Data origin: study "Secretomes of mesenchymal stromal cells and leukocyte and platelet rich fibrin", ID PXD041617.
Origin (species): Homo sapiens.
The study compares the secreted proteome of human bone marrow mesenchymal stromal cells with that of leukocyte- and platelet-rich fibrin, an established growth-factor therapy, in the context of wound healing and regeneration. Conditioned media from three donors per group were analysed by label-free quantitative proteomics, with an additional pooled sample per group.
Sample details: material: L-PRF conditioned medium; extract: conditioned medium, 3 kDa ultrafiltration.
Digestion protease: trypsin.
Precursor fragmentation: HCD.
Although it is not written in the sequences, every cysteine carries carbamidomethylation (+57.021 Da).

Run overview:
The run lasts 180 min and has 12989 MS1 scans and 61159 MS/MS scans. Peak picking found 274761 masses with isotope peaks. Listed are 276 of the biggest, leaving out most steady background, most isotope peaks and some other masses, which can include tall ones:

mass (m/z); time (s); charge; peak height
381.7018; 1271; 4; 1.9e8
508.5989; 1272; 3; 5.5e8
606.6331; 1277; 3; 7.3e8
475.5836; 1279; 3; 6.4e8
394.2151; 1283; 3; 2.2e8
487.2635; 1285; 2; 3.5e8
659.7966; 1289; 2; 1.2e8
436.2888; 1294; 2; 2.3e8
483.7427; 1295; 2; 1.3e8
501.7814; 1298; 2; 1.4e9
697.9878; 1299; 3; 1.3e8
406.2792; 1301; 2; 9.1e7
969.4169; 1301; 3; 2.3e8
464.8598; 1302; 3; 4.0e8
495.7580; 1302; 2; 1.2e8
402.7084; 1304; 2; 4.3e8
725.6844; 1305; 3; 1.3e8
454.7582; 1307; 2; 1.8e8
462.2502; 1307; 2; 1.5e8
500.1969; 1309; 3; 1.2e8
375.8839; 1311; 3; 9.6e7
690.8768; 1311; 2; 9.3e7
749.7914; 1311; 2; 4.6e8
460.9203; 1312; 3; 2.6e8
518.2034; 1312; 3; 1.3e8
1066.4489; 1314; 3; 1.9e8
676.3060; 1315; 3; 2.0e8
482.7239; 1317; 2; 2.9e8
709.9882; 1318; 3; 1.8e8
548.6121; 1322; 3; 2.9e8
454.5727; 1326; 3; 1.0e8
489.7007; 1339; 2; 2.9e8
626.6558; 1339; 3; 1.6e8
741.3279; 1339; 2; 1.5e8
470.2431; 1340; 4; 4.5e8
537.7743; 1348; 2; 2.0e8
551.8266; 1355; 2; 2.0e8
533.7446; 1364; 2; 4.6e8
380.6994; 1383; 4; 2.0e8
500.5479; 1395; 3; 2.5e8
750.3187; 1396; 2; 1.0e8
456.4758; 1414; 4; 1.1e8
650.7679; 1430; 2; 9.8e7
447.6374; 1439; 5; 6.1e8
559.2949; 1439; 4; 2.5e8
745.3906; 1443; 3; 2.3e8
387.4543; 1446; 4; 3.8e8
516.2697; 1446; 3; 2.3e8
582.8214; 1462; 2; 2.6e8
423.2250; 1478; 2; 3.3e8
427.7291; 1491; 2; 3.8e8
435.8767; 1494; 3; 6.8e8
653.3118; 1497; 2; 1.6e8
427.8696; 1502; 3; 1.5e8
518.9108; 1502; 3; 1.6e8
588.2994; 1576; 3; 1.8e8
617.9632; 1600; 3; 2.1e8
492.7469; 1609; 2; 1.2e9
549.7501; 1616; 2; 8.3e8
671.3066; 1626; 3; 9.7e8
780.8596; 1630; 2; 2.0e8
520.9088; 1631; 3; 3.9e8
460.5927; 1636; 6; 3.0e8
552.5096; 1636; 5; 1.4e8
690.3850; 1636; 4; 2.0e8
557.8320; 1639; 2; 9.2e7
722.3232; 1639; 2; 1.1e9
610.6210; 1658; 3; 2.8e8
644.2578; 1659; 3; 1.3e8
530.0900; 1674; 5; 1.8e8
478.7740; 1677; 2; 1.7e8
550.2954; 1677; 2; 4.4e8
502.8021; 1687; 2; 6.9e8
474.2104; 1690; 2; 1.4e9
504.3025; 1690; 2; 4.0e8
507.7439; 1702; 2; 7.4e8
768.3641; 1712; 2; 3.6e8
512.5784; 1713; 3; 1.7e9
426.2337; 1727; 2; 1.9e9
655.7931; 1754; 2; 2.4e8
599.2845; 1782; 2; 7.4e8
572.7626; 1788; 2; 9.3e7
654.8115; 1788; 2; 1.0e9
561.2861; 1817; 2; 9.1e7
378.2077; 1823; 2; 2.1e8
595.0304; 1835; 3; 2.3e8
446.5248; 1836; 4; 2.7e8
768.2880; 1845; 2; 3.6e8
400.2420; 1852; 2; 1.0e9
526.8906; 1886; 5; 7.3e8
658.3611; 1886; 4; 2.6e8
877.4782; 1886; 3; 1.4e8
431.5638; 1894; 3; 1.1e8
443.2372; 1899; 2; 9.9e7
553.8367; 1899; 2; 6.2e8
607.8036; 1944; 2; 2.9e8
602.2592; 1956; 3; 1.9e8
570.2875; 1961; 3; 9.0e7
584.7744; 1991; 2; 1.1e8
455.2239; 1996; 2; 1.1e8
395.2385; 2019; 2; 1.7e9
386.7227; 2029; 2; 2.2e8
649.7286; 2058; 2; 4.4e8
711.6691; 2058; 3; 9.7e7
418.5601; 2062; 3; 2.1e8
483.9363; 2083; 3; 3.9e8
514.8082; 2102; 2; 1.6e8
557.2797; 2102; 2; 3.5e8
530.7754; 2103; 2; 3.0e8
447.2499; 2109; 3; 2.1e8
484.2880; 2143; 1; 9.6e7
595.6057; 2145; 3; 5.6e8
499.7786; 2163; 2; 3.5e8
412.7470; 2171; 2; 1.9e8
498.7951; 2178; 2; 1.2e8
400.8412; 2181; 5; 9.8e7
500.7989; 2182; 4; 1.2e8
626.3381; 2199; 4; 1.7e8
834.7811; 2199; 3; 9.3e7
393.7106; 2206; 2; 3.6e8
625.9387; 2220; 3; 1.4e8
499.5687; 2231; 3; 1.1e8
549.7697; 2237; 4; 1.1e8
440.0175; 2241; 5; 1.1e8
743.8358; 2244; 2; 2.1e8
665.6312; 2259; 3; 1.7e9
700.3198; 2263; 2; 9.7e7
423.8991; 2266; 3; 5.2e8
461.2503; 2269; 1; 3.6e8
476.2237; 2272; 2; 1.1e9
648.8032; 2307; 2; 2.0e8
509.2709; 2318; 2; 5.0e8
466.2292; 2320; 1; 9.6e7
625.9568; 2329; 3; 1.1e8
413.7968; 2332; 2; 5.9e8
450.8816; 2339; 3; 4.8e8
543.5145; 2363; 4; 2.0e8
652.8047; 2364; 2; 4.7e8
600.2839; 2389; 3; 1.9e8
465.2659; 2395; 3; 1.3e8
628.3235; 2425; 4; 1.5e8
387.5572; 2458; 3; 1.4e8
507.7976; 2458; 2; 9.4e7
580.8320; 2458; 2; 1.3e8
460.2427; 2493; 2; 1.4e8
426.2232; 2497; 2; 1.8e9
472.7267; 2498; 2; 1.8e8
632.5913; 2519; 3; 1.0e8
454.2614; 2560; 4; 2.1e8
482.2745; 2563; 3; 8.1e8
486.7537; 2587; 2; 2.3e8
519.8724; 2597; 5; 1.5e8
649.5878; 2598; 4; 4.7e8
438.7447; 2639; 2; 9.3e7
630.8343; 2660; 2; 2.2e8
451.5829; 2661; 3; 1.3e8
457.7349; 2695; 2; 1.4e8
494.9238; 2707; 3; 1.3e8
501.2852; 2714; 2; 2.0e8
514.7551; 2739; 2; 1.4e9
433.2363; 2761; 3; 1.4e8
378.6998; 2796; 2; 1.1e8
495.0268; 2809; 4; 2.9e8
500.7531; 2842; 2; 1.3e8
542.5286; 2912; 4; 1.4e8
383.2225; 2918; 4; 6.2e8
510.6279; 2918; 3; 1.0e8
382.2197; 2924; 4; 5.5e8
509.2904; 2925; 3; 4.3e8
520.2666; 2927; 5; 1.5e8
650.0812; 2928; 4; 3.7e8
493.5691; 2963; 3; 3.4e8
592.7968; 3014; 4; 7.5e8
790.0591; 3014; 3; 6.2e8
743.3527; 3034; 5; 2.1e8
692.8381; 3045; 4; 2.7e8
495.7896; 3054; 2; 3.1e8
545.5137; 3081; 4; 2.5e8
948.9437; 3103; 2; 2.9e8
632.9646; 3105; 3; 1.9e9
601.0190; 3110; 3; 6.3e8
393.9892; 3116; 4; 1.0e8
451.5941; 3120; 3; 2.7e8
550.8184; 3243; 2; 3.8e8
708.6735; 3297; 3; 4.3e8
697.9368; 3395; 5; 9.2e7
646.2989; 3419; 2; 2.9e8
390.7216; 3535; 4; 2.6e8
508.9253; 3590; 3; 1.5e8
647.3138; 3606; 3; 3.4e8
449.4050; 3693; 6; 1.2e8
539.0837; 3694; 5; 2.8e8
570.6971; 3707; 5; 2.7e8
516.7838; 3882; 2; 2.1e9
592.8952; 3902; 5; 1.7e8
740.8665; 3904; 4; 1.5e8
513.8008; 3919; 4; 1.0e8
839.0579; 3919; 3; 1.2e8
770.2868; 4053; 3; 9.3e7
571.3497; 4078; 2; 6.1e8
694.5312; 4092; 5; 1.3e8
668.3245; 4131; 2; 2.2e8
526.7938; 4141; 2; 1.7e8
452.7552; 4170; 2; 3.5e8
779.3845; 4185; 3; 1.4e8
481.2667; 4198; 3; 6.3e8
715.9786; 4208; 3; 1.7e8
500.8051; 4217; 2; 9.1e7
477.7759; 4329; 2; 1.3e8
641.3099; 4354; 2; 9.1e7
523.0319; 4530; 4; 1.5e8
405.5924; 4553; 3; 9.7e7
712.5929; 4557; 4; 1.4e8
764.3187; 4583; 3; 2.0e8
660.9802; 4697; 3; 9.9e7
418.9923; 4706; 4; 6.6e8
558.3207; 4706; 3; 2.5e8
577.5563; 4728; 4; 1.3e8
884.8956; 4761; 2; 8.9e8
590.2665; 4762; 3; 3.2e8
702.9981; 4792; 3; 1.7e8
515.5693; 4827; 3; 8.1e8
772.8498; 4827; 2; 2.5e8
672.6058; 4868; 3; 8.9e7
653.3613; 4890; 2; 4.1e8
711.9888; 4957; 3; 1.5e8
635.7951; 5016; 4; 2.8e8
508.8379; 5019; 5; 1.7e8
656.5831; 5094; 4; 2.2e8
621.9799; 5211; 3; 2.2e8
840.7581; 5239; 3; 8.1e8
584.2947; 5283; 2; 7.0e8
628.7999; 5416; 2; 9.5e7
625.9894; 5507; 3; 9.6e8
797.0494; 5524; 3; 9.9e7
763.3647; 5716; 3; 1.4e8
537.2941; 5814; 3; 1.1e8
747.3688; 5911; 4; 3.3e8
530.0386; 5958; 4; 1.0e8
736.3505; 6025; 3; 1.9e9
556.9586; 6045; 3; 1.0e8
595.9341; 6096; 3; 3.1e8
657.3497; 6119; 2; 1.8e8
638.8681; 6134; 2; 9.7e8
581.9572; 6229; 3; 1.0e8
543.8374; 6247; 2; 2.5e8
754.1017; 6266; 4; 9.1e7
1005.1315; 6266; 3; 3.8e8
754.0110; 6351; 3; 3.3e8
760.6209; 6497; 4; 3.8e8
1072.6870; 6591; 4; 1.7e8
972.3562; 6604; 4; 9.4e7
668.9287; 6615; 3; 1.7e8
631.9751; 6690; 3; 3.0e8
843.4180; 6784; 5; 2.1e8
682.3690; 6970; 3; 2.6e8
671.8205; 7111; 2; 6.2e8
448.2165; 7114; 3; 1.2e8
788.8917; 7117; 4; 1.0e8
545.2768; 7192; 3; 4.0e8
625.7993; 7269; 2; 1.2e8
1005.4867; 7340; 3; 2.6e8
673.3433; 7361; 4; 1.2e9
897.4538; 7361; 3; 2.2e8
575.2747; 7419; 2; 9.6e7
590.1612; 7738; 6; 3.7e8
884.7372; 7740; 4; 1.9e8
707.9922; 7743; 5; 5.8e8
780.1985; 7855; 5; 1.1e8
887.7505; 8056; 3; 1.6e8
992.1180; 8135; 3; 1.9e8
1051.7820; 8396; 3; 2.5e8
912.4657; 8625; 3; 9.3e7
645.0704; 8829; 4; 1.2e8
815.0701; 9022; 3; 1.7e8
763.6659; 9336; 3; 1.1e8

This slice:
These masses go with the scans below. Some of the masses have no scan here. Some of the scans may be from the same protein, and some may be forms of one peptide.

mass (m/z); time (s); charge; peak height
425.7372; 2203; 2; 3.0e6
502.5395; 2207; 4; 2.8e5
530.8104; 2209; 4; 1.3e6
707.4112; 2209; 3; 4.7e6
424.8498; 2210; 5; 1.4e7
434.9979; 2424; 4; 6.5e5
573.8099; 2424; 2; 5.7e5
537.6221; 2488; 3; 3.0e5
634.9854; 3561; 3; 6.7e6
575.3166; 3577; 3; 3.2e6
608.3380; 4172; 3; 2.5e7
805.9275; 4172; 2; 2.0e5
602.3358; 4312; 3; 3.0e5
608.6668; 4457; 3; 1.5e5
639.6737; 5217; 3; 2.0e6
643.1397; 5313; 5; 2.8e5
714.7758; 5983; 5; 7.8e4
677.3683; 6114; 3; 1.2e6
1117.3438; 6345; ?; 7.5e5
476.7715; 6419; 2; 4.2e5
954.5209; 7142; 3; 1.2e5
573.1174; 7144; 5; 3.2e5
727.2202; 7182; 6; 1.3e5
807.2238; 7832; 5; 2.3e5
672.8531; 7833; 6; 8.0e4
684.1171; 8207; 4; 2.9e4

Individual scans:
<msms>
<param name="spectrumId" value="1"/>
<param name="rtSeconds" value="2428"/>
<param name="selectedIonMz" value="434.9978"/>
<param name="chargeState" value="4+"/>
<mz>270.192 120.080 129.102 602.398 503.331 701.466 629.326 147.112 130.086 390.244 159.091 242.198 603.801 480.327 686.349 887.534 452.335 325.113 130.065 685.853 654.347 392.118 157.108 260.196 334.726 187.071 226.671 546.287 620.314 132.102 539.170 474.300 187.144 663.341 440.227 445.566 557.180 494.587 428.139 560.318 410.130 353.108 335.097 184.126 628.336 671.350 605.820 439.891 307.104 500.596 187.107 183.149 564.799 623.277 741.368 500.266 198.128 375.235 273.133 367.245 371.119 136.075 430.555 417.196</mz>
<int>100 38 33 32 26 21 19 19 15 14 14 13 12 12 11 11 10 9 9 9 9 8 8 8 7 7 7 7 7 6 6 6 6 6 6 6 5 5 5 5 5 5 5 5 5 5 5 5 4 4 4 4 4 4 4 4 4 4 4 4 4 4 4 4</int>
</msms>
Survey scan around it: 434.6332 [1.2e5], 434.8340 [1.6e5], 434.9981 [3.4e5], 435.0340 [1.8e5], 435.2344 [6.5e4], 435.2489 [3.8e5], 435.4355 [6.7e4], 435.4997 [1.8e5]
Sequence: RIPIED[Dehydrated]GSGEVVLSRK (prob. 0.40); alternatively RIPIEDGS[Dehydrated]GEVVLSRK (prob. 0.40); alternatively RIPIE[Dehydrated]DGSGEVVLSRK (prob. 0.05)
These differ only in where the modification sits.
Marked peaks, taking the likeliest candidate: b2 (270.192) | y1-H2O (129.102) | y5 (602.398) | y4 (503.331) | y6 (701.466) | y12++ (629.326) | y1 (147.112) | y1-NH3 (130.086) | y3 (390.244) | a2 (242.198) | b4 (480.327) | y8 (887.534) | a4 (452.335) | int(GE) (187.071) | y12-H2O++ (620.314) | b3++ (184.126) | y11++ (564.799) | b3 (367.245) | int(ED[Dehydrated]GS) (371.119)

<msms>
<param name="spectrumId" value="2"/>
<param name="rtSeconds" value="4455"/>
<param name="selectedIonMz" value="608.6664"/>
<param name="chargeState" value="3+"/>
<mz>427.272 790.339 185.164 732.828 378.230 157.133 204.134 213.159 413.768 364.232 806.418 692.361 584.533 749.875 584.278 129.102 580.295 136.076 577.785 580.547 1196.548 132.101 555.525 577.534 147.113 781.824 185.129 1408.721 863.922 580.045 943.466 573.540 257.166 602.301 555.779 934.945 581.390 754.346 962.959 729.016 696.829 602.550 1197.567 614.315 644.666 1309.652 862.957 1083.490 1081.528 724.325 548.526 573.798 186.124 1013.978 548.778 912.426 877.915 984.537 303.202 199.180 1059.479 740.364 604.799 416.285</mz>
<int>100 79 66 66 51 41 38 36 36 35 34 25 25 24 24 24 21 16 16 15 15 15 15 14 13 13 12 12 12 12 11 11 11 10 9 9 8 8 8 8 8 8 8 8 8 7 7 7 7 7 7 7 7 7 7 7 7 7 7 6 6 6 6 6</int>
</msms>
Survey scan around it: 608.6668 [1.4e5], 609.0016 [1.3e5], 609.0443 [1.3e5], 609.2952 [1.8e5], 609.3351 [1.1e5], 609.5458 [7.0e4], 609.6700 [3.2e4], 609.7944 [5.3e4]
Sequence: VLLDGVQ[Deamidated]NPRAEDLVGK (prob. 0.65); alternatively VLLDGVQN[Deamidated]PRAEDLVGK (prob. 0.35)
These differ only in where the modification sits.
Marked peaks, taking the likeliest candidate: a2 (185.164) | y2 (204.134) | b2 (213.159) | y15++ (806.418) | y13++ (692.361) | y14++ (749.875) | y1-H2O (129.102) | y1 (147.113) | b13 (1408.721) | y11++ (614.315) | y12-NH3 (1309.652) | y16++ (862.957) | y2-H2O (186.124) | y9 (984.537) | y3 (303.202) | y4 (416.285)

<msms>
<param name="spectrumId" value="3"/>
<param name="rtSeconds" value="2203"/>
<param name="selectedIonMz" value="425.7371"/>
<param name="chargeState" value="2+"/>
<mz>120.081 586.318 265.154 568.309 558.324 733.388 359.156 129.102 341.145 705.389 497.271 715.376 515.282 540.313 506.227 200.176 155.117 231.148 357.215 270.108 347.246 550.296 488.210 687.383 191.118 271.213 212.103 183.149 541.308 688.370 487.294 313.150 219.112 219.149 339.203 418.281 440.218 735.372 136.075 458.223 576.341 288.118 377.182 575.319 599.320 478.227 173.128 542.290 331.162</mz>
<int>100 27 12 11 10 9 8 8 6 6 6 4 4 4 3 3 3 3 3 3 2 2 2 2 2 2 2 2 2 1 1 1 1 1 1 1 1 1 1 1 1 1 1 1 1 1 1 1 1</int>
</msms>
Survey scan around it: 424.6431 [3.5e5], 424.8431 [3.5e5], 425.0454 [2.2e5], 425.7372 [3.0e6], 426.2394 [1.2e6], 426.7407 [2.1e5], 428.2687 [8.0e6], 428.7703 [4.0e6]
Sequence: KVEGTAFV (prob. 0.95)
Marked peaks: immonium F (120.081) | b6 (586.318) | y2 (265.154) | b6-H2O (568.309) | a6 (558.324) | b7 (733.388) | int(EGTA) (359.156) | a7 (705.389) | b5-H2O (497.271) | b7-H2O (715.376) | b5 (515.282) | a2 (200.176) | b3 (357.215) | int(EGT-H2O) (270.108) | int(AF-CO) (191.118) | int(AF) (219.112) | b3-H2O (339.203) | int(EGT) (288.118) | int(GTAF) (377.182)

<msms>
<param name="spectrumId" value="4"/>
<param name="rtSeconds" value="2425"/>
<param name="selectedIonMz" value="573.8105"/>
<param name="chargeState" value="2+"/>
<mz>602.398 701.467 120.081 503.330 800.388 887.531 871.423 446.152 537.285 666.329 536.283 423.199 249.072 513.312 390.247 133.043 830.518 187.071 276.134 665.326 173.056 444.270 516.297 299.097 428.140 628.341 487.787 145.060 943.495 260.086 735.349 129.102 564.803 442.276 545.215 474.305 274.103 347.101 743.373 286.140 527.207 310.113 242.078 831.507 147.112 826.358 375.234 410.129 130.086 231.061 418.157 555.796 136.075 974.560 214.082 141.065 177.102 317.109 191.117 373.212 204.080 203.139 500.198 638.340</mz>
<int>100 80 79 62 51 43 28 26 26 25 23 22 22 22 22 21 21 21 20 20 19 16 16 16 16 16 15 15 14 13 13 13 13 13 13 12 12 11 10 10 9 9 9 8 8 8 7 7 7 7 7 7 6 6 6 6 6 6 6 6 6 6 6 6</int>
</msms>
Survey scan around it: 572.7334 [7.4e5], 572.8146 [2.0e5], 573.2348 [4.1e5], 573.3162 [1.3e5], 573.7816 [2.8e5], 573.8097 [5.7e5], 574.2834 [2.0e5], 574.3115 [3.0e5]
Sequence: DGSGEVVLSRK (prob. 0.99)
Marked peaks: y5 (602.398) | y6 (701.467) | y4 (503.330) | y8 (887.531) | b5 (446.152) | y3 (390.247) | y7 (830.518) | int(GE) (187.071) | b2 (173.056) | y8++ (444.270) | y10++ (516.297) | b4-H2O (299.097) | b5-H2O (428.140) | y9++ (487.787) | a2 (145.060) | b3 (260.086) | y1-H2O (129.102) | parent-H2O++ (564.803) | b6 (545.215) | int(SGE) (274.103) | int(GEV) (286.140) | b6-H2O (527.207) | b3-H2O (242.078) | y1 (147.112) | y1-NH3 (130.086) | a5 (418.157) | y9 (974.560) | b4 (317.109)

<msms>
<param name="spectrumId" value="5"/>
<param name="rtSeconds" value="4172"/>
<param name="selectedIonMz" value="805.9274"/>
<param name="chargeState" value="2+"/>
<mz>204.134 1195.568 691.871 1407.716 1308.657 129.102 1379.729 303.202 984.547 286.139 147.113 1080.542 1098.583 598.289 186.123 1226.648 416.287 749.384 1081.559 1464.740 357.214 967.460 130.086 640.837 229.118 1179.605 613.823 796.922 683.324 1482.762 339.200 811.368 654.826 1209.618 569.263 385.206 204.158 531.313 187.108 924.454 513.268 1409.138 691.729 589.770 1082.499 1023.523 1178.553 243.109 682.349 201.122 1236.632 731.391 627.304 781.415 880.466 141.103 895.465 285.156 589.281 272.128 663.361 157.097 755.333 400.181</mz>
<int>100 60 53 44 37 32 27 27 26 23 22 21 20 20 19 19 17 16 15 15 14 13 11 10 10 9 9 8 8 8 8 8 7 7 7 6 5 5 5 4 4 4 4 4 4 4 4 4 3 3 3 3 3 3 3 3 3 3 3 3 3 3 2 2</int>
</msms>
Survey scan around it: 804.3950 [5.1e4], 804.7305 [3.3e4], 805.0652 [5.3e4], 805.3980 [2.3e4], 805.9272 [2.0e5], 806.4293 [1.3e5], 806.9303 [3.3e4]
Sequence: LDGVQNPRAEDLVGK (prob. 0.99)
Marked peaks: y2 (204.134) | b11 (1195.568) | y13++ (691.871) | b13 (1407.716) | b12 (1308.657) | y1-H2O (129.102) | a13 (1379.729) | y3 (303.202) | y9 (984.547) | b3 (286.139) | y1 (147.113) | b10 (1080.542) | y10 (1098.583) | b11++ (598.289) | y2-H2O (186.123) | y11 (1226.648) | y4 (416.287) | y14++ (749.384) | y10-NH3 (1081.559) | b14 (1464.740) | a4 (357.214) | y1-NH3 (130.086) | b2 (229.118) | y11++ (613.823) | parent-H2O++ (796.922) | b12++ (654.826) | y11-NH3 (1209.618) | int(PRAED) (569.263) | b4 (385.206) | y5 (531.313) | y2-NH3 (187.108) | b5 (513.268) | b11-NH3++ (589.770) | b11-NH3 (1178.553) | int(QN) (243.109) | int(PRAEDL) (682.349) | a2 (201.122) | y7 (731.391) | b6 (627.304) | b8 (880.466) | int(GVQ) (285.156) | b11-H2O++ (589.281) | y12++ (663.361) | int(GV) (157.097) | int(DGVQ) (400.181)

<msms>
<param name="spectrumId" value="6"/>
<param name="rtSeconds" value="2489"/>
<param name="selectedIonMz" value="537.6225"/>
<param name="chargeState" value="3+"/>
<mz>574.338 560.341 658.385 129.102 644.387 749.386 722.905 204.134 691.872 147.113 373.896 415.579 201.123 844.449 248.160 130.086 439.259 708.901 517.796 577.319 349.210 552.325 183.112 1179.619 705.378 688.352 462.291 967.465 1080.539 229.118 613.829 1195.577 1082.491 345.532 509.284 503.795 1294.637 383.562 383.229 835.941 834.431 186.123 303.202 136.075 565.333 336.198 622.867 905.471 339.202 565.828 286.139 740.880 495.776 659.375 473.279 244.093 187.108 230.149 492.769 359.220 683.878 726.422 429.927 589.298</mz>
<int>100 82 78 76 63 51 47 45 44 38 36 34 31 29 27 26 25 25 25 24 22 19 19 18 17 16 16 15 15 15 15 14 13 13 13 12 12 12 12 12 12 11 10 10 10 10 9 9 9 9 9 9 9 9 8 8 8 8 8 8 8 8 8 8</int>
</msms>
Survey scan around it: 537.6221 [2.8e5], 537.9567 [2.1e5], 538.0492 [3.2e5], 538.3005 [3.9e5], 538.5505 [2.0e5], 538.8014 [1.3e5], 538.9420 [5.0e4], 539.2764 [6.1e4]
The same neutral mass as scan 5, in a different charge state, but 28 min earlier. Shared peaks include that scan's b10, b11, y1, y2, y3, y11++, y13++ and y14++.
Sequence: LDGVQNPRAEDLVGK (prob. 0.99)
Marked peaks: y1-H2O (129.102) | y14++ (749.386) | y2 (204.134) | y13++ (691.872) | y1 (147.113) | a2 (201.123) | y1-NH3 (130.086) | b10 (1080.539) | b2 (229.118) | y11++ (613.829) | b11 (1195.577) | y2-H2O (186.123) | y3 (303.202) | b3 (286.139) | y14-NH3++ (740.880) | y2-NH3 (187.108)

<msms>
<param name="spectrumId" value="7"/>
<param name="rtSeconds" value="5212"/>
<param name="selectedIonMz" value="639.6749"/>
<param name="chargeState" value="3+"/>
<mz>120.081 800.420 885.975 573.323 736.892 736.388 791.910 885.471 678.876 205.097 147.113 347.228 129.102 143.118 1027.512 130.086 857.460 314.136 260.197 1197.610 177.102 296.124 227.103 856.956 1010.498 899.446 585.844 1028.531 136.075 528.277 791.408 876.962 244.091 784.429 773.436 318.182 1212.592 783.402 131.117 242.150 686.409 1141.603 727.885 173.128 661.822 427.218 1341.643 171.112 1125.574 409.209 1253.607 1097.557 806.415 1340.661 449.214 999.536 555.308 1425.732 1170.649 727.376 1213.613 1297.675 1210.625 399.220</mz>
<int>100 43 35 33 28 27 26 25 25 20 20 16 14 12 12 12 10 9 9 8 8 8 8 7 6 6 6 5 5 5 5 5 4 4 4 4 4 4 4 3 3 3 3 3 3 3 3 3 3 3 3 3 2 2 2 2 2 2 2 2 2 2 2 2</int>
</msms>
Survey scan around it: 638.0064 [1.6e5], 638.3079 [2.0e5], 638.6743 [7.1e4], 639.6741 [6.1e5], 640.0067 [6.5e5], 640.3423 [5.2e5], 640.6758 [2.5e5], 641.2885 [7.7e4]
Sequence: FGIQDGEQRISLPESLK (prob. 0.99)
Marked peaks: immonium F (120.081) | y14++ (800.420) | y16++ isotope (885.975) | y5 (573.323) | y13++ isotope (736.892) | y13++ (736.388) | y14-NH3++ (791.910) | y16++ (885.471) | y12++ (678.876) | b2 (205.097) | y1 (147.113) | y3 (347.228) | y1-H2O (129.102) | int(GI-CO) (143.118) | y1-NH3 (130.086) | y15++ isotope (857.460) | int(PES) (314.136) | y2 (260.197) | a2 (177.102) | int(PES-H2O) (296.124) | int(PE) (227.103) | y15++ (856.956) | y10++ (585.844) | y14-H2O++ (791.408) | int(QD) (244.091) | y7 (773.436) | b3 (318.182) | int(IQ) (242.150) | y6 (686.409) | int(SLPE) (427.218) | int(GI) (171.112) | y5-H2O (555.308)

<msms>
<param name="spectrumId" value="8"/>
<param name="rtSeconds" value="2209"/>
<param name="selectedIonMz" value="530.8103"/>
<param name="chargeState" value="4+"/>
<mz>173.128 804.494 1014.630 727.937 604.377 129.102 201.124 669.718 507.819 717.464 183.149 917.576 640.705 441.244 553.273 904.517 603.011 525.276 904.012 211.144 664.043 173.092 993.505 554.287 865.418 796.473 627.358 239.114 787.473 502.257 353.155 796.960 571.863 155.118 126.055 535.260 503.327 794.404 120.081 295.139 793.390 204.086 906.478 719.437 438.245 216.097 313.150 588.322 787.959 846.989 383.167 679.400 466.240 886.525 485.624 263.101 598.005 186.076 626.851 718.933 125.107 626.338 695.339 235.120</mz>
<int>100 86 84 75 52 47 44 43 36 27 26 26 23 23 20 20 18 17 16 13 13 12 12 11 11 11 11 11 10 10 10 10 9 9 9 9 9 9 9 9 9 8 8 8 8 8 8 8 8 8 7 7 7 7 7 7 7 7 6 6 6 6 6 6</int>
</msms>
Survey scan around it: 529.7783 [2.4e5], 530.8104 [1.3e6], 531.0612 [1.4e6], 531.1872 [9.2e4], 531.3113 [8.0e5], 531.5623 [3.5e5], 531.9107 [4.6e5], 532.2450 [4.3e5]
Sequence: LSINTHPSQKPLSITVRTK (prob. 0.99)
Marked peaks: a2 (173.128) | y7 (804.494) | y9 (1014.630) | y13++ (727.937) | y5 (604.377) | y1-H2O (129.102) | b2 (201.124) | y18+++ (669.718) | y9++ (507.819) | y6 (717.464) | int(PL-CO) (183.149) | y8 (917.576) | y17+++ (640.705) | int(PSQK) (441.244) | y16++ isotope (904.517) | y16+++ (603.011) | y16++ (904.012) | int(PL) (211.144) | y14++ (796.473) | int(TH) (239.114) | y7-NH3 (787.473) | int(NTH) (353.155) | y10++ (571.863) | y4 (503.327) | int(PSQ-H2O) (295.139) | y13-H2O++ isotope (719.437) | int(NT) (216.097) | int(PSQ) (313.150) | y14-NH3++ (787.959) | y15++ (846.989) | int(INTH) (466.240) | y13+++ (485.624) | y13-H2O++ (718.933) | int(HP) (235.120)

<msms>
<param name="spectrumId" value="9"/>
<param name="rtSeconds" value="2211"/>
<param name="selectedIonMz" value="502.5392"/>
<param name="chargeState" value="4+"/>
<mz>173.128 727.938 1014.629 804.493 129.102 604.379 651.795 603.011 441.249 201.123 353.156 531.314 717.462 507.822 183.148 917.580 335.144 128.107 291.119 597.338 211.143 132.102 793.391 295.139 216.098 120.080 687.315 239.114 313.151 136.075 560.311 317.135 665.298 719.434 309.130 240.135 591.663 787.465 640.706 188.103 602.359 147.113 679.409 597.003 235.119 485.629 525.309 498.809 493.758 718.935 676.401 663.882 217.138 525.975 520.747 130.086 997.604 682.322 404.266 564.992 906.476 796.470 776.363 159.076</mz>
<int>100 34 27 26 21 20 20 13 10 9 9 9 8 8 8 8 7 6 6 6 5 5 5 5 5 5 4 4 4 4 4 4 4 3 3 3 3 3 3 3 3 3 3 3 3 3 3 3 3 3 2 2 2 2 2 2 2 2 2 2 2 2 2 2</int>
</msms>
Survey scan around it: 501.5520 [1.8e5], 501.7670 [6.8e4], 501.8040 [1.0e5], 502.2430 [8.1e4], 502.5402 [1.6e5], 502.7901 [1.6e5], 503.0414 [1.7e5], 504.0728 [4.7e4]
Against scan 8, this peptide measures about 113.08 Da lighter. The two peak together, so the shorter may have broken off the longer in the ion source. The peaks in common include scan 8's y8, y9, y9++, y13++, y13+++, y14++, y16+++ and y17+++.
Sequence: SINTHPSQKPLSITVRTK (prob. 0.99)
Marked peaks: a2 (173.128) | y13++ (727.938) | y9 (1014.629) | y7 (804.493) | y1-H2O (129.102) | y5 (604.379) | y16+++ (603.011) | b2 (201.123) | int(NTH) (353.156) | y14+++ (531.314) | y6 (717.462) | y9++ (507.822) | int(PL-CO) (183.148) | y8 (917.580) | int(NTH-H2O) (335.144) | int(PL) (211.143) | int(PSQ-H2O) (295.139) | int(NT) (216.098) | int(TH) (239.114) | int(PSQ) (313.151) | y13-H2O++ isotope (719.434) | y7-NH3 (787.465) | y17+++ (640.706) | int(NT-CO) (188.103) | y1 (147.113) | y12++ (679.409) | int(HP) (235.119) | y13+++ (485.629) | y9-H2O++ (498.809) | y13-H2O++ (718.935) | y1-NH3 (130.086) | y9-NH3 (997.604) | y3 (404.266) | y15+++ (564.992) | y14++ (796.470)

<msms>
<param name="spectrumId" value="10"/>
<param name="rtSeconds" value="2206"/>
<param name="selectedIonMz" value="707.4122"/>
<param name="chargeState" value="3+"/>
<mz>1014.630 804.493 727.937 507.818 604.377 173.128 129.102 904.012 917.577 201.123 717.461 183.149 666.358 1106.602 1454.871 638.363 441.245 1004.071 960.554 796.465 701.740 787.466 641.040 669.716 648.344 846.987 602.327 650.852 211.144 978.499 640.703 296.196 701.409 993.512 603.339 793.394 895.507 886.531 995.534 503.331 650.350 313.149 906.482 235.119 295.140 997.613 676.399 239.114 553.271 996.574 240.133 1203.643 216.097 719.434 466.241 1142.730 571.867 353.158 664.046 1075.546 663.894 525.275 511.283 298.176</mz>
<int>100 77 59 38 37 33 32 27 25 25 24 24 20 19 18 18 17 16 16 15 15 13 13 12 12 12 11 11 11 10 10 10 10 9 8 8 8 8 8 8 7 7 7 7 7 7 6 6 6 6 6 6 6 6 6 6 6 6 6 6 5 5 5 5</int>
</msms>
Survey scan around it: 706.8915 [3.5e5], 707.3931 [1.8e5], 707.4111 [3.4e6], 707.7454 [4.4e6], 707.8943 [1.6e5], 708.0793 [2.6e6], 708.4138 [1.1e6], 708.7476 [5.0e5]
Same neutral mass as scan 8, in a different charge state and at about the same time. The peaks in common include that scan's y9++, y10++, y13++, y14++, y15++, y16++, y17+++ and y18+++.
Sequence: LSINTHPSQKPLSITVRTK (prob. 0.99)
Marked peaks: y9 (1014.630) | y7 (804.493) | y13++ (727.937) | y9++ (507.818) | y5 (604.377) | a2 (173.128) | y1-H2O (129.102) | y16++ (904.012) | y8 (917.577) | b2 (201.123) | y6 (717.461) | int(PL-CO) (183.149) | b6 (666.358) | b10 (1106.602) | y13 (1454.871) | a6 (638.363) | int(PSQK) (441.245) | y18++ (1004.071) | y17++ (960.554) | y14++ (796.465) | parent-NH3+++ (701.740) | y7-NH3 (787.466) | y17+++ isotope (641.040) | y18+++ (669.716) | b6-H2O (648.344) | y15++ (846.987) | b11++ (602.327) | b12-NH3++ isotope (650.852) | int(PL) (211.144) | b9 (978.499) | y17+++ (640.703) | b3-H2O (296.196) | parent-H2O+++ (701.409) | y16-NH3++ (895.507) | y4 (503.331) | b12-NH3++ (650.350) | int(PSQ) (313.149) | int(HP) (235.119) | int(PSQ-H2O) (295.140) | int(TH) (239.114) | b11 (1203.643) | int(NT) (216.097) | int(INTH) (466.241) | y10 (1142.730) | y10++ (571.867) | int(NTH) (353.158) | b5-H2O (511.283) | int(PLS) (298.176)

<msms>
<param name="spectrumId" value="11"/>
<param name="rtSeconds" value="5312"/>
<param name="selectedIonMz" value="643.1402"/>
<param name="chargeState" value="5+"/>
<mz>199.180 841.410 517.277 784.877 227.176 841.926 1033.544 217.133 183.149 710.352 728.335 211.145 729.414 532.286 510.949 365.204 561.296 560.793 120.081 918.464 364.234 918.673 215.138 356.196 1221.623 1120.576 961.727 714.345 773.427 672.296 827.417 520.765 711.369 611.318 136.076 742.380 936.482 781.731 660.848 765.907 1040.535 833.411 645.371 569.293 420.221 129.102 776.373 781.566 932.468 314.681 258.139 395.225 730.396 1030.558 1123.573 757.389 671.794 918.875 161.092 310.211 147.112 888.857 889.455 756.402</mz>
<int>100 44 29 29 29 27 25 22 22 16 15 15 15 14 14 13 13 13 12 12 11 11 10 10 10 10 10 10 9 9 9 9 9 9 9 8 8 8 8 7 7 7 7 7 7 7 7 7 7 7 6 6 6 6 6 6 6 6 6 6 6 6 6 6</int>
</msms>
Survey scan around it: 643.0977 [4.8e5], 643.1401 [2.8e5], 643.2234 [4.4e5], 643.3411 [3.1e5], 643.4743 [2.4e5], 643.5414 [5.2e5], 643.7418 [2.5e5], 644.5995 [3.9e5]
Sequence: ILHSGSDMVQAERSGIPIVTSPYQIHFTK (prob. 0.99)
Marked peaks: a2 (199.180) | b16++ (841.410) | y8++ (517.277) | b15++ (784.877) | b2 (227.176) | y8 (1033.544) | b4-H2O++ (217.133) | int(IP-CO) (183.149) | b7 (710.352) | int(IP) (211.145) | y4 (532.286) | y13+++ (510.949) | y9++ isotope (561.296) | y9++ (560.793) | immonium F (120.081) | b3 (364.234) | y10 (1221.623) | y9 (1120.576) | y6 (773.427) | y10++ (611.318) | immonium Y (136.076) | y7 (936.482) | y11++ (660.848) | y13++ (765.907) | y5 (645.371) | y1-H2O (129.102) | b15-NH3++ (776.373) | y5-NH3++ (314.681) | y3 (395.225) | int(PIV) (310.211) | y1 (147.112) | y6-NH3 (756.402)

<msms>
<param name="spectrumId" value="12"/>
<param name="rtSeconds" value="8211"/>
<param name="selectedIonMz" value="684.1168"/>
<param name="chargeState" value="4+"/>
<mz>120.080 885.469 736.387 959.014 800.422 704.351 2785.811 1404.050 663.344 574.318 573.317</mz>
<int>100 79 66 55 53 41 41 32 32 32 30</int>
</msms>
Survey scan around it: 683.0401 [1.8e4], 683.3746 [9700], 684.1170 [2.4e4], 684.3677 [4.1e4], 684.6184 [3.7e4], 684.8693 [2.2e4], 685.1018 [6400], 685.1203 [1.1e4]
Relative to scan 7, the neutral mass is about 816.44 Da heavier. Shared peaks include that scan's y5, y13++, y14++ and y16++.
Sequence: VEGTAFVIFGIQDGEQRISLPESLK (prob. 0.90)
Marked peaks: immonium F (120.080) | y16++ (885.469) | y13++ (736.387) | y17++ (959.014) | y14++ (800.422) | b7 (704.351) | y5 (573.317)

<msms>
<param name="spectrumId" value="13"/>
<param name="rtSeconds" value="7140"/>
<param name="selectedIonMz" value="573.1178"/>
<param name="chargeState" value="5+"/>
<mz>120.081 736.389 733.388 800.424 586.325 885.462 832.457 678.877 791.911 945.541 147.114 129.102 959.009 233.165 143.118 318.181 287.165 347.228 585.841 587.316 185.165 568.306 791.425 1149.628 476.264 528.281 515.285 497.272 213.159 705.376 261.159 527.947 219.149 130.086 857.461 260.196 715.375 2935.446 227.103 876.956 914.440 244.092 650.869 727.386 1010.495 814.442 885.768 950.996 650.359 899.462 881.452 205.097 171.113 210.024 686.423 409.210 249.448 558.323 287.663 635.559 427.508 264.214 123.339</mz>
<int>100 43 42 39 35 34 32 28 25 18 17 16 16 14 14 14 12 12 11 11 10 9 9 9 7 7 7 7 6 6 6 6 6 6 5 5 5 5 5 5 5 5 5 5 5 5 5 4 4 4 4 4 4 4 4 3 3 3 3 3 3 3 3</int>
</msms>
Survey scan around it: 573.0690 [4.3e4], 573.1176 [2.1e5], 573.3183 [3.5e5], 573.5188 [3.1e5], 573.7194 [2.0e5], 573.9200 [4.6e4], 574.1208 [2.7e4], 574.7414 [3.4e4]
Against scan 12, the neutral mass is about 128.11 Da heavier. Recurring here: that scan's y13++, y14++, y16++ and y17++. Moved by the same mass: that scan's b7 to 832.457 (b8 here).
Sequence: KVEGTAFVIFGIQDGEQRISLPESLK (prob. 0.99)
Marked peaks: immonium F (120.081) | y13++ (736.389) | b7 (733.388) | y14++ (800.424) | b6 (586.325) | y16++ (885.462) | b8 (832.457) | y12++ (678.877) | y14-NH3++ (791.911) | b9 (945.541) | y1 (147.114) | y1-H2O (129.102) | y17++ (959.009) | int(IF-CO) (233.165) | int(GI-CO) (143.118) | int(AFV) (318.181) | y5++ (287.165) | y3 (347.228) | y10++ (585.841) | int(VI-CO) (185.165) | b6-H2O (568.306) | b11 (1149.628) | y4 (476.264) | b5 (515.285) | b5-H2O (497.272) | int(VI) (213.159) | int(IF) (261.159) | y1-NH3 (130.086) | y2 (260.196) | b7-H2O (715.375) | int(PE) (227.103) | y16-NH3++ (876.956) | int(QD) (244.092) | y13-H2O++ (727.386) | b8-H2O (814.442) | y11++ (650.359) | int(FG) (205.097) | int(GI) (171.113) | a6 (558.323)

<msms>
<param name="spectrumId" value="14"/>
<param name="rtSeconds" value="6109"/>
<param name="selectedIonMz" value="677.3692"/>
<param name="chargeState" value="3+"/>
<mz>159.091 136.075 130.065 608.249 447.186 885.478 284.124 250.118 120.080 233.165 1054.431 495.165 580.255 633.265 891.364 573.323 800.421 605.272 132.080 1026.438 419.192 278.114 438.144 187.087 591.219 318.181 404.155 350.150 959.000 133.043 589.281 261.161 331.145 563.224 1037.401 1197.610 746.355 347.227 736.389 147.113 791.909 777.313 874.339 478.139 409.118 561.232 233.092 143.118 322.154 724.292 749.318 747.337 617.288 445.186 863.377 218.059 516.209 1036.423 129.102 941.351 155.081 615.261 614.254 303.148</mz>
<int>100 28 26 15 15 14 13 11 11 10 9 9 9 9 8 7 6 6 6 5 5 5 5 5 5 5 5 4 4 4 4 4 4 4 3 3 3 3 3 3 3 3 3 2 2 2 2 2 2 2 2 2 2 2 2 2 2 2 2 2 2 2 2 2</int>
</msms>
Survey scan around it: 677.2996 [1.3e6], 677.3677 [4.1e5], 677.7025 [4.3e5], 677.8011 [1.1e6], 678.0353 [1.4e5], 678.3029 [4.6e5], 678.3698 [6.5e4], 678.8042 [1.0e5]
Compared with scan 7, this peptide measures about 113.08 Da heavier. Shared peaks include scan 7's y1, y3, y5, y13++, y14++ and y16++. Moved by the same mass: that scan's b2 to 318.181 (b3 here).
Sequence: IFGIQDGEQRISLPESLK (prob. 0.90)
Marked peaks: y16++ (885.478) | immonium F (120.080) | a2 (233.165) | y5 (573.323) | y14++ (800.421) | b3 (318.181) | y17++ (959.000) | b2 (261.161) | y3 (347.227) | y13++ (736.389) | y1 (147.113) | y14-NH3++ (791.909) | y1-H2O (129.102)

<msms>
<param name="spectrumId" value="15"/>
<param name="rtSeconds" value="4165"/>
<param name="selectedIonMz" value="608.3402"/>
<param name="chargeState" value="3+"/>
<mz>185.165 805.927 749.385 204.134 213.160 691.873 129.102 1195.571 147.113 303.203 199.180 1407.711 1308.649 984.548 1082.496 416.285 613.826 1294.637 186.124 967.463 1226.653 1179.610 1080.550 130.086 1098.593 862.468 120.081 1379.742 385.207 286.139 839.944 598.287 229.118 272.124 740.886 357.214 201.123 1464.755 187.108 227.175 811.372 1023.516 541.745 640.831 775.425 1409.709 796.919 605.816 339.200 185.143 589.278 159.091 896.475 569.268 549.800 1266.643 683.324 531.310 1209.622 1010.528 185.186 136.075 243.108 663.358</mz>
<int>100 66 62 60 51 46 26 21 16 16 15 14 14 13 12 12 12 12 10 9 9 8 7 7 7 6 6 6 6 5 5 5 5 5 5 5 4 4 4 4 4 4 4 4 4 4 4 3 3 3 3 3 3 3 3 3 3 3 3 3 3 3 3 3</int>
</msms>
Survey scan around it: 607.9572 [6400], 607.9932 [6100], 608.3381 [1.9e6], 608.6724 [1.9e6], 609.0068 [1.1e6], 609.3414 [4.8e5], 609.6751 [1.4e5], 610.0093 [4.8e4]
Against scan 6, the neutral mass is about 212.15 Da heavier. Shared peaks include scan 6's y1, y2, y3, y11++, y13++ and y14++. Moved by the same mass: that scan's b11 to 1407.711 (b13 here).
Sequence: VLLDGVQNPRAEDLVGK (prob. 0.99)
Marked peaks: a2 (185.165) | y15++ (805.927) | y14++ (749.385) | y2 (204.134) | b2 (213.160) | y13++ (691.873) | y1-H2O (129.102) | y1 (147.113) | y3 (303.203) | int(LL-CO) (199.180) | b13 (1407.711) | y9 (984.548) | y4 (416.285) | y11++ (613.826) | y2-H2O (186.124) | y11 (1226.653) | y1-NH3 (130.086) | y10 (1098.593) | y16++ (862.468) | int(LDGV) (385.207) | int(LDG) (286.139) | int(LD) (229.118) | int(DGV) (272.124) | int(LD-CO) (201.123) | y2-NH3 (187.108) | int(LL) (227.175) | y15-H2O++ (796.919) | int(PRAED) (569.268) | y10++ (549.800) | y5 (531.310) | y11-NH3 (1209.622) | int(QN) (243.108) | y12++ (663.358)

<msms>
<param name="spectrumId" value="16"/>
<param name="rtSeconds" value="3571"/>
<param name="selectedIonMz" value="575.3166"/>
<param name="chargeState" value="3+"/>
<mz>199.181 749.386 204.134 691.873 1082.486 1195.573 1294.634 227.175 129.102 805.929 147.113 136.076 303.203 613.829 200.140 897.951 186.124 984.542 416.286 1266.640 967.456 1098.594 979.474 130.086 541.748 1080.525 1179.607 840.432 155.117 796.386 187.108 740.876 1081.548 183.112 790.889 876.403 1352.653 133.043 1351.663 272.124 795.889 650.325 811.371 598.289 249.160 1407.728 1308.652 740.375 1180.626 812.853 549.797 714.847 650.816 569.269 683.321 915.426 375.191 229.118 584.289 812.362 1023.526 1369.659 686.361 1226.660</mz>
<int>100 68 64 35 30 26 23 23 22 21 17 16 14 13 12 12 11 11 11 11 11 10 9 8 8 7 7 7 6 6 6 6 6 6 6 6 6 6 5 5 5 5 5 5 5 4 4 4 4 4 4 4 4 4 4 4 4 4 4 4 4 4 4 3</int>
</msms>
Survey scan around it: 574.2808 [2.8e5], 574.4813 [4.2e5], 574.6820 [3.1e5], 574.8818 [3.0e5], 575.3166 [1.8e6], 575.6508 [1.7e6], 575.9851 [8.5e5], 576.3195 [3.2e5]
Compared with scan 15, this peptide measures about 99.07 Da lighter. The peaks in common include that scan's y9, y10, y10++, y11, y11++, y13++, y14++ and y15++. Shifted by that mass: scan 15's b13 to 1308.652 (b12 here).
Sequence: LLDGVQNPRAEDLVGK (prob. 0.99)
Marked peaks: a2 (199.181) | y14++ (749.386) | y2 (204.134) | y13++ (691.873) | b2 (227.175) | y1-H2O (129.102) | y15++ (805.929) | y1 (147.113) | y3 (303.203) | y11++ (613.829) | y2-H2O (186.124) | y9 (984.542) | y4 (416.286) | y10 (1098.594) | y1-NH3 (130.086) | y2-NH3 (187.108) | y14-NH3++ (740.876) | int(DGV) (272.124) | b12 (1308.652) | y14-H2O++ (740.375) | y10++ (549.797) | int(PRAED) (569.269) | int(LD) (229.118) | y11 (1226.660)

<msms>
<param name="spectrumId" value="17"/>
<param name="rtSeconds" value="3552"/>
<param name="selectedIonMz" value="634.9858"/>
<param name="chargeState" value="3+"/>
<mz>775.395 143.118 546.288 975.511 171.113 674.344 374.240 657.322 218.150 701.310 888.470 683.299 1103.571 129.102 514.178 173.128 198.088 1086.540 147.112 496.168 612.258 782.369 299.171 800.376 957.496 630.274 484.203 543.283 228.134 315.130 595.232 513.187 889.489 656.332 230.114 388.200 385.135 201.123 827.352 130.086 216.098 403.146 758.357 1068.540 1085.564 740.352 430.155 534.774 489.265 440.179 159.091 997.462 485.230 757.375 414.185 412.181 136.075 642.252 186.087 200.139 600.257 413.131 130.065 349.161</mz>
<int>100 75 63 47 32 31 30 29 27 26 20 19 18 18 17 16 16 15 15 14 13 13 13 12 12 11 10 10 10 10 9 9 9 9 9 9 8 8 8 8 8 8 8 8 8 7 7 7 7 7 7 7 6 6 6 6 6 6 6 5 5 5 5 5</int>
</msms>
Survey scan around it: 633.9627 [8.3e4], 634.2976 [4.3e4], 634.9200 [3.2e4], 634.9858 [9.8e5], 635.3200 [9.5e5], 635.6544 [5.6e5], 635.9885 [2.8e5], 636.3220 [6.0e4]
Sequence: AVQGEDTVQSLTQGDGVAK (prob. 0.99)
Marked peaks: y8 (775.395) | a2 (143.118) | y6 (546.288) | y10 (975.511) | b2 (171.113) | y7 (674.344) | y4 (374.240) | y7-NH3 (657.322) | y2 (218.150) | b7 (701.310) | y9 (888.470) | b7-H2O (683.299) | y11 (1103.571) | y1-H2O (129.102) | int(QS-H2O) (198.088) | y11-NH3 (1086.540) | y1 (147.112) | b8-H2O (782.369) | b3 (299.171) | b8 (800.376) | y10-H2O (957.496) | y11-H2O++ (543.283) | int(VQ) (228.134) | int(QGE) (315.130) | y7-H2O (656.332) | int(TQ) (230.114) | y8++ (388.200) | y2-NH3 (201.123) | y1-NH3 (130.086) | int(QS) (216.098) | int(GEDT) (403.146) | y8-NH3 (758.357) | y11-H2O (1085.564) | int(QGED) (430.155) | y5 (489.265) | b10-H2O (997.462) | b5 (485.230) | y8-H2O (757.375) | int(QG) (186.087) | y2-H2O (200.139) | b6 (600.257)

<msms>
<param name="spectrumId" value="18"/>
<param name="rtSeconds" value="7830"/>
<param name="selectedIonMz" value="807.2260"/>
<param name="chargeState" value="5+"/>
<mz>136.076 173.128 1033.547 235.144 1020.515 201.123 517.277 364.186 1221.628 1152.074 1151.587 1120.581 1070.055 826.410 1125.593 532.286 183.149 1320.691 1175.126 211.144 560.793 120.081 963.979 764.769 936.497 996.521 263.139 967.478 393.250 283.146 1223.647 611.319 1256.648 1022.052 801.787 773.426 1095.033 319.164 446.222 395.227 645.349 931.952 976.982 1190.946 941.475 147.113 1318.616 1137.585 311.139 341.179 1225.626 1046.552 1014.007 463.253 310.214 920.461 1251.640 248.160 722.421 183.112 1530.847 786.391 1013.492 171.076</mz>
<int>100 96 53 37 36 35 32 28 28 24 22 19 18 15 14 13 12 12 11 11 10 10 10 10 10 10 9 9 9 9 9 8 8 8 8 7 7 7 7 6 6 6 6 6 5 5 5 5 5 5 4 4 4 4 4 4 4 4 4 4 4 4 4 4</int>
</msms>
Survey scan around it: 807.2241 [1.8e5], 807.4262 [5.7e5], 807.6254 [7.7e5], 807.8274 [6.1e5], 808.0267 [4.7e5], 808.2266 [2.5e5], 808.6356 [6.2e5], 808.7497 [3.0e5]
Against scan 11, the neutral mass is about 820.43 Da heavier. The peaks in common include scan 11's y6, y7, y8, y8++, y9, y9++, y10 and y10++. Shifted by that mass, divided by the ion's charge: scan 11's b16++ to 1251.640 (b24++ here).
Sequence: SLYVSATVILHSGSDMVQAERSGIPIVTSPYQIHFTK (prob. 0.90)
Marked peaks: immonium Y (136.076) | a2 (173.128) | y8 (1033.547) | int(YV-CO) (235.144) | b2 (201.123) | y8++ (517.277) | b3 (364.186) | y10 (1221.628) | y9 (1120.581) | y4 (532.286) | int(IP-CO) (183.149) | y11 (1320.691) | int(IP) (211.144) | y9++ (560.793) | immonium F (120.081) | y7 (936.497) | int(YV) (263.139) | y34+++ (1223.647) | y10++ (611.319) | y6 (773.426) | y3 (395.227) | y1 (147.113) | b4 (463.253) | int(PIV) (310.214) | b24++ (1251.640) | y2 (248.160) | b2-H2O (183.112) | y13 (1530.847) | int(PYQIHF) (786.391)

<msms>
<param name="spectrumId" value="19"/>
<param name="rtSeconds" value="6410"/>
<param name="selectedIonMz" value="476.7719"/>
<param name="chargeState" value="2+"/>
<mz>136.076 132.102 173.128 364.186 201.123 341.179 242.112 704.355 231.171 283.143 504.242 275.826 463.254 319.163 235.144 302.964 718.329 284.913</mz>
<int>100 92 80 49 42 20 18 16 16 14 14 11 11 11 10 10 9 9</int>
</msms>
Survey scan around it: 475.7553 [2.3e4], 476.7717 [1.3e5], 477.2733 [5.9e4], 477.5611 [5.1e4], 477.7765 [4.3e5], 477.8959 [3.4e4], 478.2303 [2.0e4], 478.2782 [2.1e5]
Sequence: SLYVSATVI (prob. 0.50); alternatively SIYVSATVI (prob. 0.50)
The I/L forms fit the peaks equally well.
Marked peaks, taking the likeliest candidate: immonium Y (136.076) | y1 (132.102) | a2 (173.128) | b3 (364.186) | b2 (201.123) | b7-H2O (704.355) | y2 (231.171) | b4 (463.254)

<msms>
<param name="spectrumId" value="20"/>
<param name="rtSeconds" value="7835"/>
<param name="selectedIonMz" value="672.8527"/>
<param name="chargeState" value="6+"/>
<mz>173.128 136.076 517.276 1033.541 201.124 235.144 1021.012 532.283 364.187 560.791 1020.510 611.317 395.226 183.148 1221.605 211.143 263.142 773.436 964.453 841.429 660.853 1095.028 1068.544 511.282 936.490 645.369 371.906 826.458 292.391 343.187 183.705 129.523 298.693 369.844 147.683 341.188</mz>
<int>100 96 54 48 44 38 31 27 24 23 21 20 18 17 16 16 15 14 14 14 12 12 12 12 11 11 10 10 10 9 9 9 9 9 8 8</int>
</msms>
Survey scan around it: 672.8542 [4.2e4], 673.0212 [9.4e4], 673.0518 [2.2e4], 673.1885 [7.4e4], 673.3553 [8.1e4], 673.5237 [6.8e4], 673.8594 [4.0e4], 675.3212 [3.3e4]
Same neutral mass as scan 18, in a different charge state and at about the same time. Recurring here: that scan's y4, y6, y7, y8, y8++, y9++, y10 and y10++.
Sequence: SLYVSATVILHSGSDMVQAERSGIPIVTSPYQIHFTK (prob. 0.90)
Marked peaks: a2 (173.128) | immonium Y (136.076) | y8++ (517.276) | y8 (1033.541) | b2 (201.124) | y4 (532.283) | b3 (364.187) | y9++ (560.791) | y10++ (611.317) | y3 (395.226) | int(IP-CO) (183.148) | y10 (1221.605) | int(IP) (211.143) | y6 (773.436) | y11++ (660.853) | y7 (936.490) | y5 (645.369)

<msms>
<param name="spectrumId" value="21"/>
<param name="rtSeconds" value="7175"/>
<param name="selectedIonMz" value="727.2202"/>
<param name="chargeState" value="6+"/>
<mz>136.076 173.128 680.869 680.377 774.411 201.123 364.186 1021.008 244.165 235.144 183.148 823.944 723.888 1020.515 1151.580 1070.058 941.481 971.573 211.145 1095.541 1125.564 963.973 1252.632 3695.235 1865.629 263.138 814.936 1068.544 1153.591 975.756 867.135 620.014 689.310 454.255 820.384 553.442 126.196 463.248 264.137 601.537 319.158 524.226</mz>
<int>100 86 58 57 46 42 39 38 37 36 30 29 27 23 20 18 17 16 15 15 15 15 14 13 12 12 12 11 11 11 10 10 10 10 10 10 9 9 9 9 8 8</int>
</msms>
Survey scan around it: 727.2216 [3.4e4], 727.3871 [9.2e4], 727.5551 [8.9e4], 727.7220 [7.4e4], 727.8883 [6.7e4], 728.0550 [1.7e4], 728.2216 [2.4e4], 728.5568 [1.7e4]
Compared with scan 18, the neutral mass is about 326.18 Da heavier. Recurring here: scan 18's b2, b3 and b4. Shifted by that mass, divided by the ion's charge: that scan's y8++ to 680.377 (y11++ here), y9++ to 723.888 (y12++ here), y10++ to 774.411 (y13++ here).
Sequence: SLYVSATVILHSGSDMVQAERSGIPIVTSPYQIHFTKTPK (prob. 0.60)
Marked peaks: immonium Y (136.076) | a2 (173.128) | y11++ (680.377) | y13++ (774.411) | b2 (201.123) | b3 (364.186) | y2 (244.165) | int(YV-CO) (235.144) | int(IP-CO) (183.148) | y14++ (823.944) | y12++ (723.888) | y8 (971.573) | int(IP) (211.145) | int(YV) (263.138) | y14-H2O++ (814.936) | b4 (463.248)

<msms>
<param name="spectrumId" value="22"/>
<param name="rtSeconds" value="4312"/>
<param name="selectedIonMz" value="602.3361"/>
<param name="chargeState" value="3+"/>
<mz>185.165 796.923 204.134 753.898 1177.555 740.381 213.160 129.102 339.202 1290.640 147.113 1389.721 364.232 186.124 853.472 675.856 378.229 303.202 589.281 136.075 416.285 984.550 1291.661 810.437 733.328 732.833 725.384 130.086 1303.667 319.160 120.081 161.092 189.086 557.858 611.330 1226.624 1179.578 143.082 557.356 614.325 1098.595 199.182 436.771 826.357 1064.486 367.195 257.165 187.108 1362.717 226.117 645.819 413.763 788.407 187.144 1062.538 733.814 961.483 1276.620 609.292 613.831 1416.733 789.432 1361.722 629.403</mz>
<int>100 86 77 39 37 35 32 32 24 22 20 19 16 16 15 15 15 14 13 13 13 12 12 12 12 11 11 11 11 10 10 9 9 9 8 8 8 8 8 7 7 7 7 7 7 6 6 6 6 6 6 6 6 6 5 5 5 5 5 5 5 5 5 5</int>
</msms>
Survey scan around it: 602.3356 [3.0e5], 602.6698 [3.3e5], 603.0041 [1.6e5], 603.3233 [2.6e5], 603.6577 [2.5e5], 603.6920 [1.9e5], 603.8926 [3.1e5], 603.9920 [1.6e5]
Compared with scan 15, the neutral mass is about 18.01 Da lighter. The peaks in common include that scan's b2, y1, y2, y3, y4, y9, y10 and y11++. Moved by the same mass, divided by the ion's charge: that scan's b13 to 1389.721, y14++ to 740.381, y15++ to 796.923, y16++ to 853.472.
Sequence: VLLD[Dehydrated]GVQNPRAEDLVGK (prob. 0.85)
Marked peaks: a2 (185.165) | y15++ (796.923) | y2 (204.134) | y14++ (740.381) | b2 (213.160) | y1-H2O (129.102) | y1 (147.113) | b13 (1389.721) | y2-H2O (186.124) | y16++ (853.472) | y3 (303.202) | y4 (416.285) | y9 (984.550) | y1-NH3 (130.086) | y10 (1098.595) | int(LD[Dehydrated]GV) (367.195) | y2-NH3 (187.108) | a13 isotope (1362.717) | y15-NH3++ (788.407) | y11++ (613.831) | a13 (1361.722)

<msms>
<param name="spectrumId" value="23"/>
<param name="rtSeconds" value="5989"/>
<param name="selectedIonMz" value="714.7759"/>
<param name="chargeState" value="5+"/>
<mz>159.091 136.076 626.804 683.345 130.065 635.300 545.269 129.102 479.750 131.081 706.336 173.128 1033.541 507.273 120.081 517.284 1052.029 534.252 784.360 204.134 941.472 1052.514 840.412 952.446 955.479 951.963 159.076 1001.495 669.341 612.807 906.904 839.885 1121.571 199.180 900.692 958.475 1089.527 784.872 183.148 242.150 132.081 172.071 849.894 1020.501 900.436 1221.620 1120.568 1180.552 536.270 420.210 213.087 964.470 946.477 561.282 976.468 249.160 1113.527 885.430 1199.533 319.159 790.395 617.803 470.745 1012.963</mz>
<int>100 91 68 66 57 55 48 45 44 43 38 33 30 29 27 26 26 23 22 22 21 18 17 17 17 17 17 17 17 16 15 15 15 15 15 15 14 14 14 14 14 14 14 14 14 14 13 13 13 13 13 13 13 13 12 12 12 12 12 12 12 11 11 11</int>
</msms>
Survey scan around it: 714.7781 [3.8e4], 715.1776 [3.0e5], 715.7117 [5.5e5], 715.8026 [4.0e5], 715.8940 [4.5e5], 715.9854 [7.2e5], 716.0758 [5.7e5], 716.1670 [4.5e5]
Compared with scan 11, the neutral mass is about 358.18 Da heavier. The peaks in common include that scan's y8, y8++, y9 and y10. Moved by the same mass, divided by the ion's charge: that scan's b16++ to 1020.501 (b20++ here).
Sequence: SATVILHSGSDMVQAERSGIPIVTSPYQIHFTK (prob. 0.60)
Marked peaks: immonium Y (136.076) | y1-H2O (129.102) | a2 (131.081) | y8 (1033.541) | immonium F (120.081) | y8++ (517.284) | b2 (159.076) | y9 isotope (1121.571) | b20++ (1020.501) | y10 (1221.620) | y9 (1120.568)

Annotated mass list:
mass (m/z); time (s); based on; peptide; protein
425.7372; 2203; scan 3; KVEGTAFV; C3
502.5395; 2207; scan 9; SINTHPSQKPLSITVRTK; C3
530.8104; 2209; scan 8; LSINTHPSQKPLSITVRTK; C3
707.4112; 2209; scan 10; LSINTHPSQKPLSITVRTK; C3
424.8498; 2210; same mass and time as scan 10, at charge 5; LSINTHPSQKPLSITVRTK; C3
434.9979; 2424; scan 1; RIPIED[Dehydrated]GSGEVVLSRK (site uncertain); C3
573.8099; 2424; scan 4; DGSGEVVLSRK; C3
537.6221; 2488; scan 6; LDGVQNPRAEDLVGK; C3
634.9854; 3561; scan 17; AVQGEDTVQSLTQGDGVAK; C3
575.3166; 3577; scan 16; LLDGVQNPRAEDLVGK; C3
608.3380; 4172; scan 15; VLLDGVQNPRAEDLVGK; C3
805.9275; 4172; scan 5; LDGVQNPRAEDLVGK; C3
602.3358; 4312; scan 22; VLLD[Dehydrated]GVQNPRAEDLVGK; C3
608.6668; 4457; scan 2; VLLDGVQ[Deamidated]NPRAEDLVGK (site uncertain); C3
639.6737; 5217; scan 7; FGIQDGEQRISLPESLK; C3
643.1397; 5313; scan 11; ILHSGSDMVQAERSGIPIVTSPYQIHFTK; C3
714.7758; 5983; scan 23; SATVILHSGSDMVQAERSGIPIVTSPYQIHFTK (uncertain); C3, if the peptide is right
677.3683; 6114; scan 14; IFGIQDGEQRISLPESLK; C3
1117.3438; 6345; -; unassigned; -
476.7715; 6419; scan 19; SLYVSATVI (I or L uncertain); C3
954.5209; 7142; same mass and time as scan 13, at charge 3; KVEGTAFVIFGIQDGEQRISLPESLK; C3
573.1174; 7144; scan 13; KVEGTAFVIFGIQDGEQRISLPESLK; C3
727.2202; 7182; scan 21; SLYVSATVILHSGSDMVQAERSGIPIVTSPYQIHFTKTPK (uncertain); C3, if the peptide is right
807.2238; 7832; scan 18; SLYVSATVILHSGSDMVQAERSGIPIVTSPYQIHFTK; C3
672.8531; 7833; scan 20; SLYVSATVILHSGSDMVQAERSGIPIVTSPYQIHFTK; C3
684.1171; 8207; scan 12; VEGTAFVIFGIQDGEQRISLPESLK; C3

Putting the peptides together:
- Scans 1, 2, 3, 4, 5, 6, 7, 8, 9, 10, 11, 12, 13, 14, 15, 16, 17, 18, 19, 20 and 22: 16 peptides of Complement C3 (C3, P01024). These scans cover residues 264-359 and 390-427 of its 1663 residues. Scans 21 and 23 may belong here too.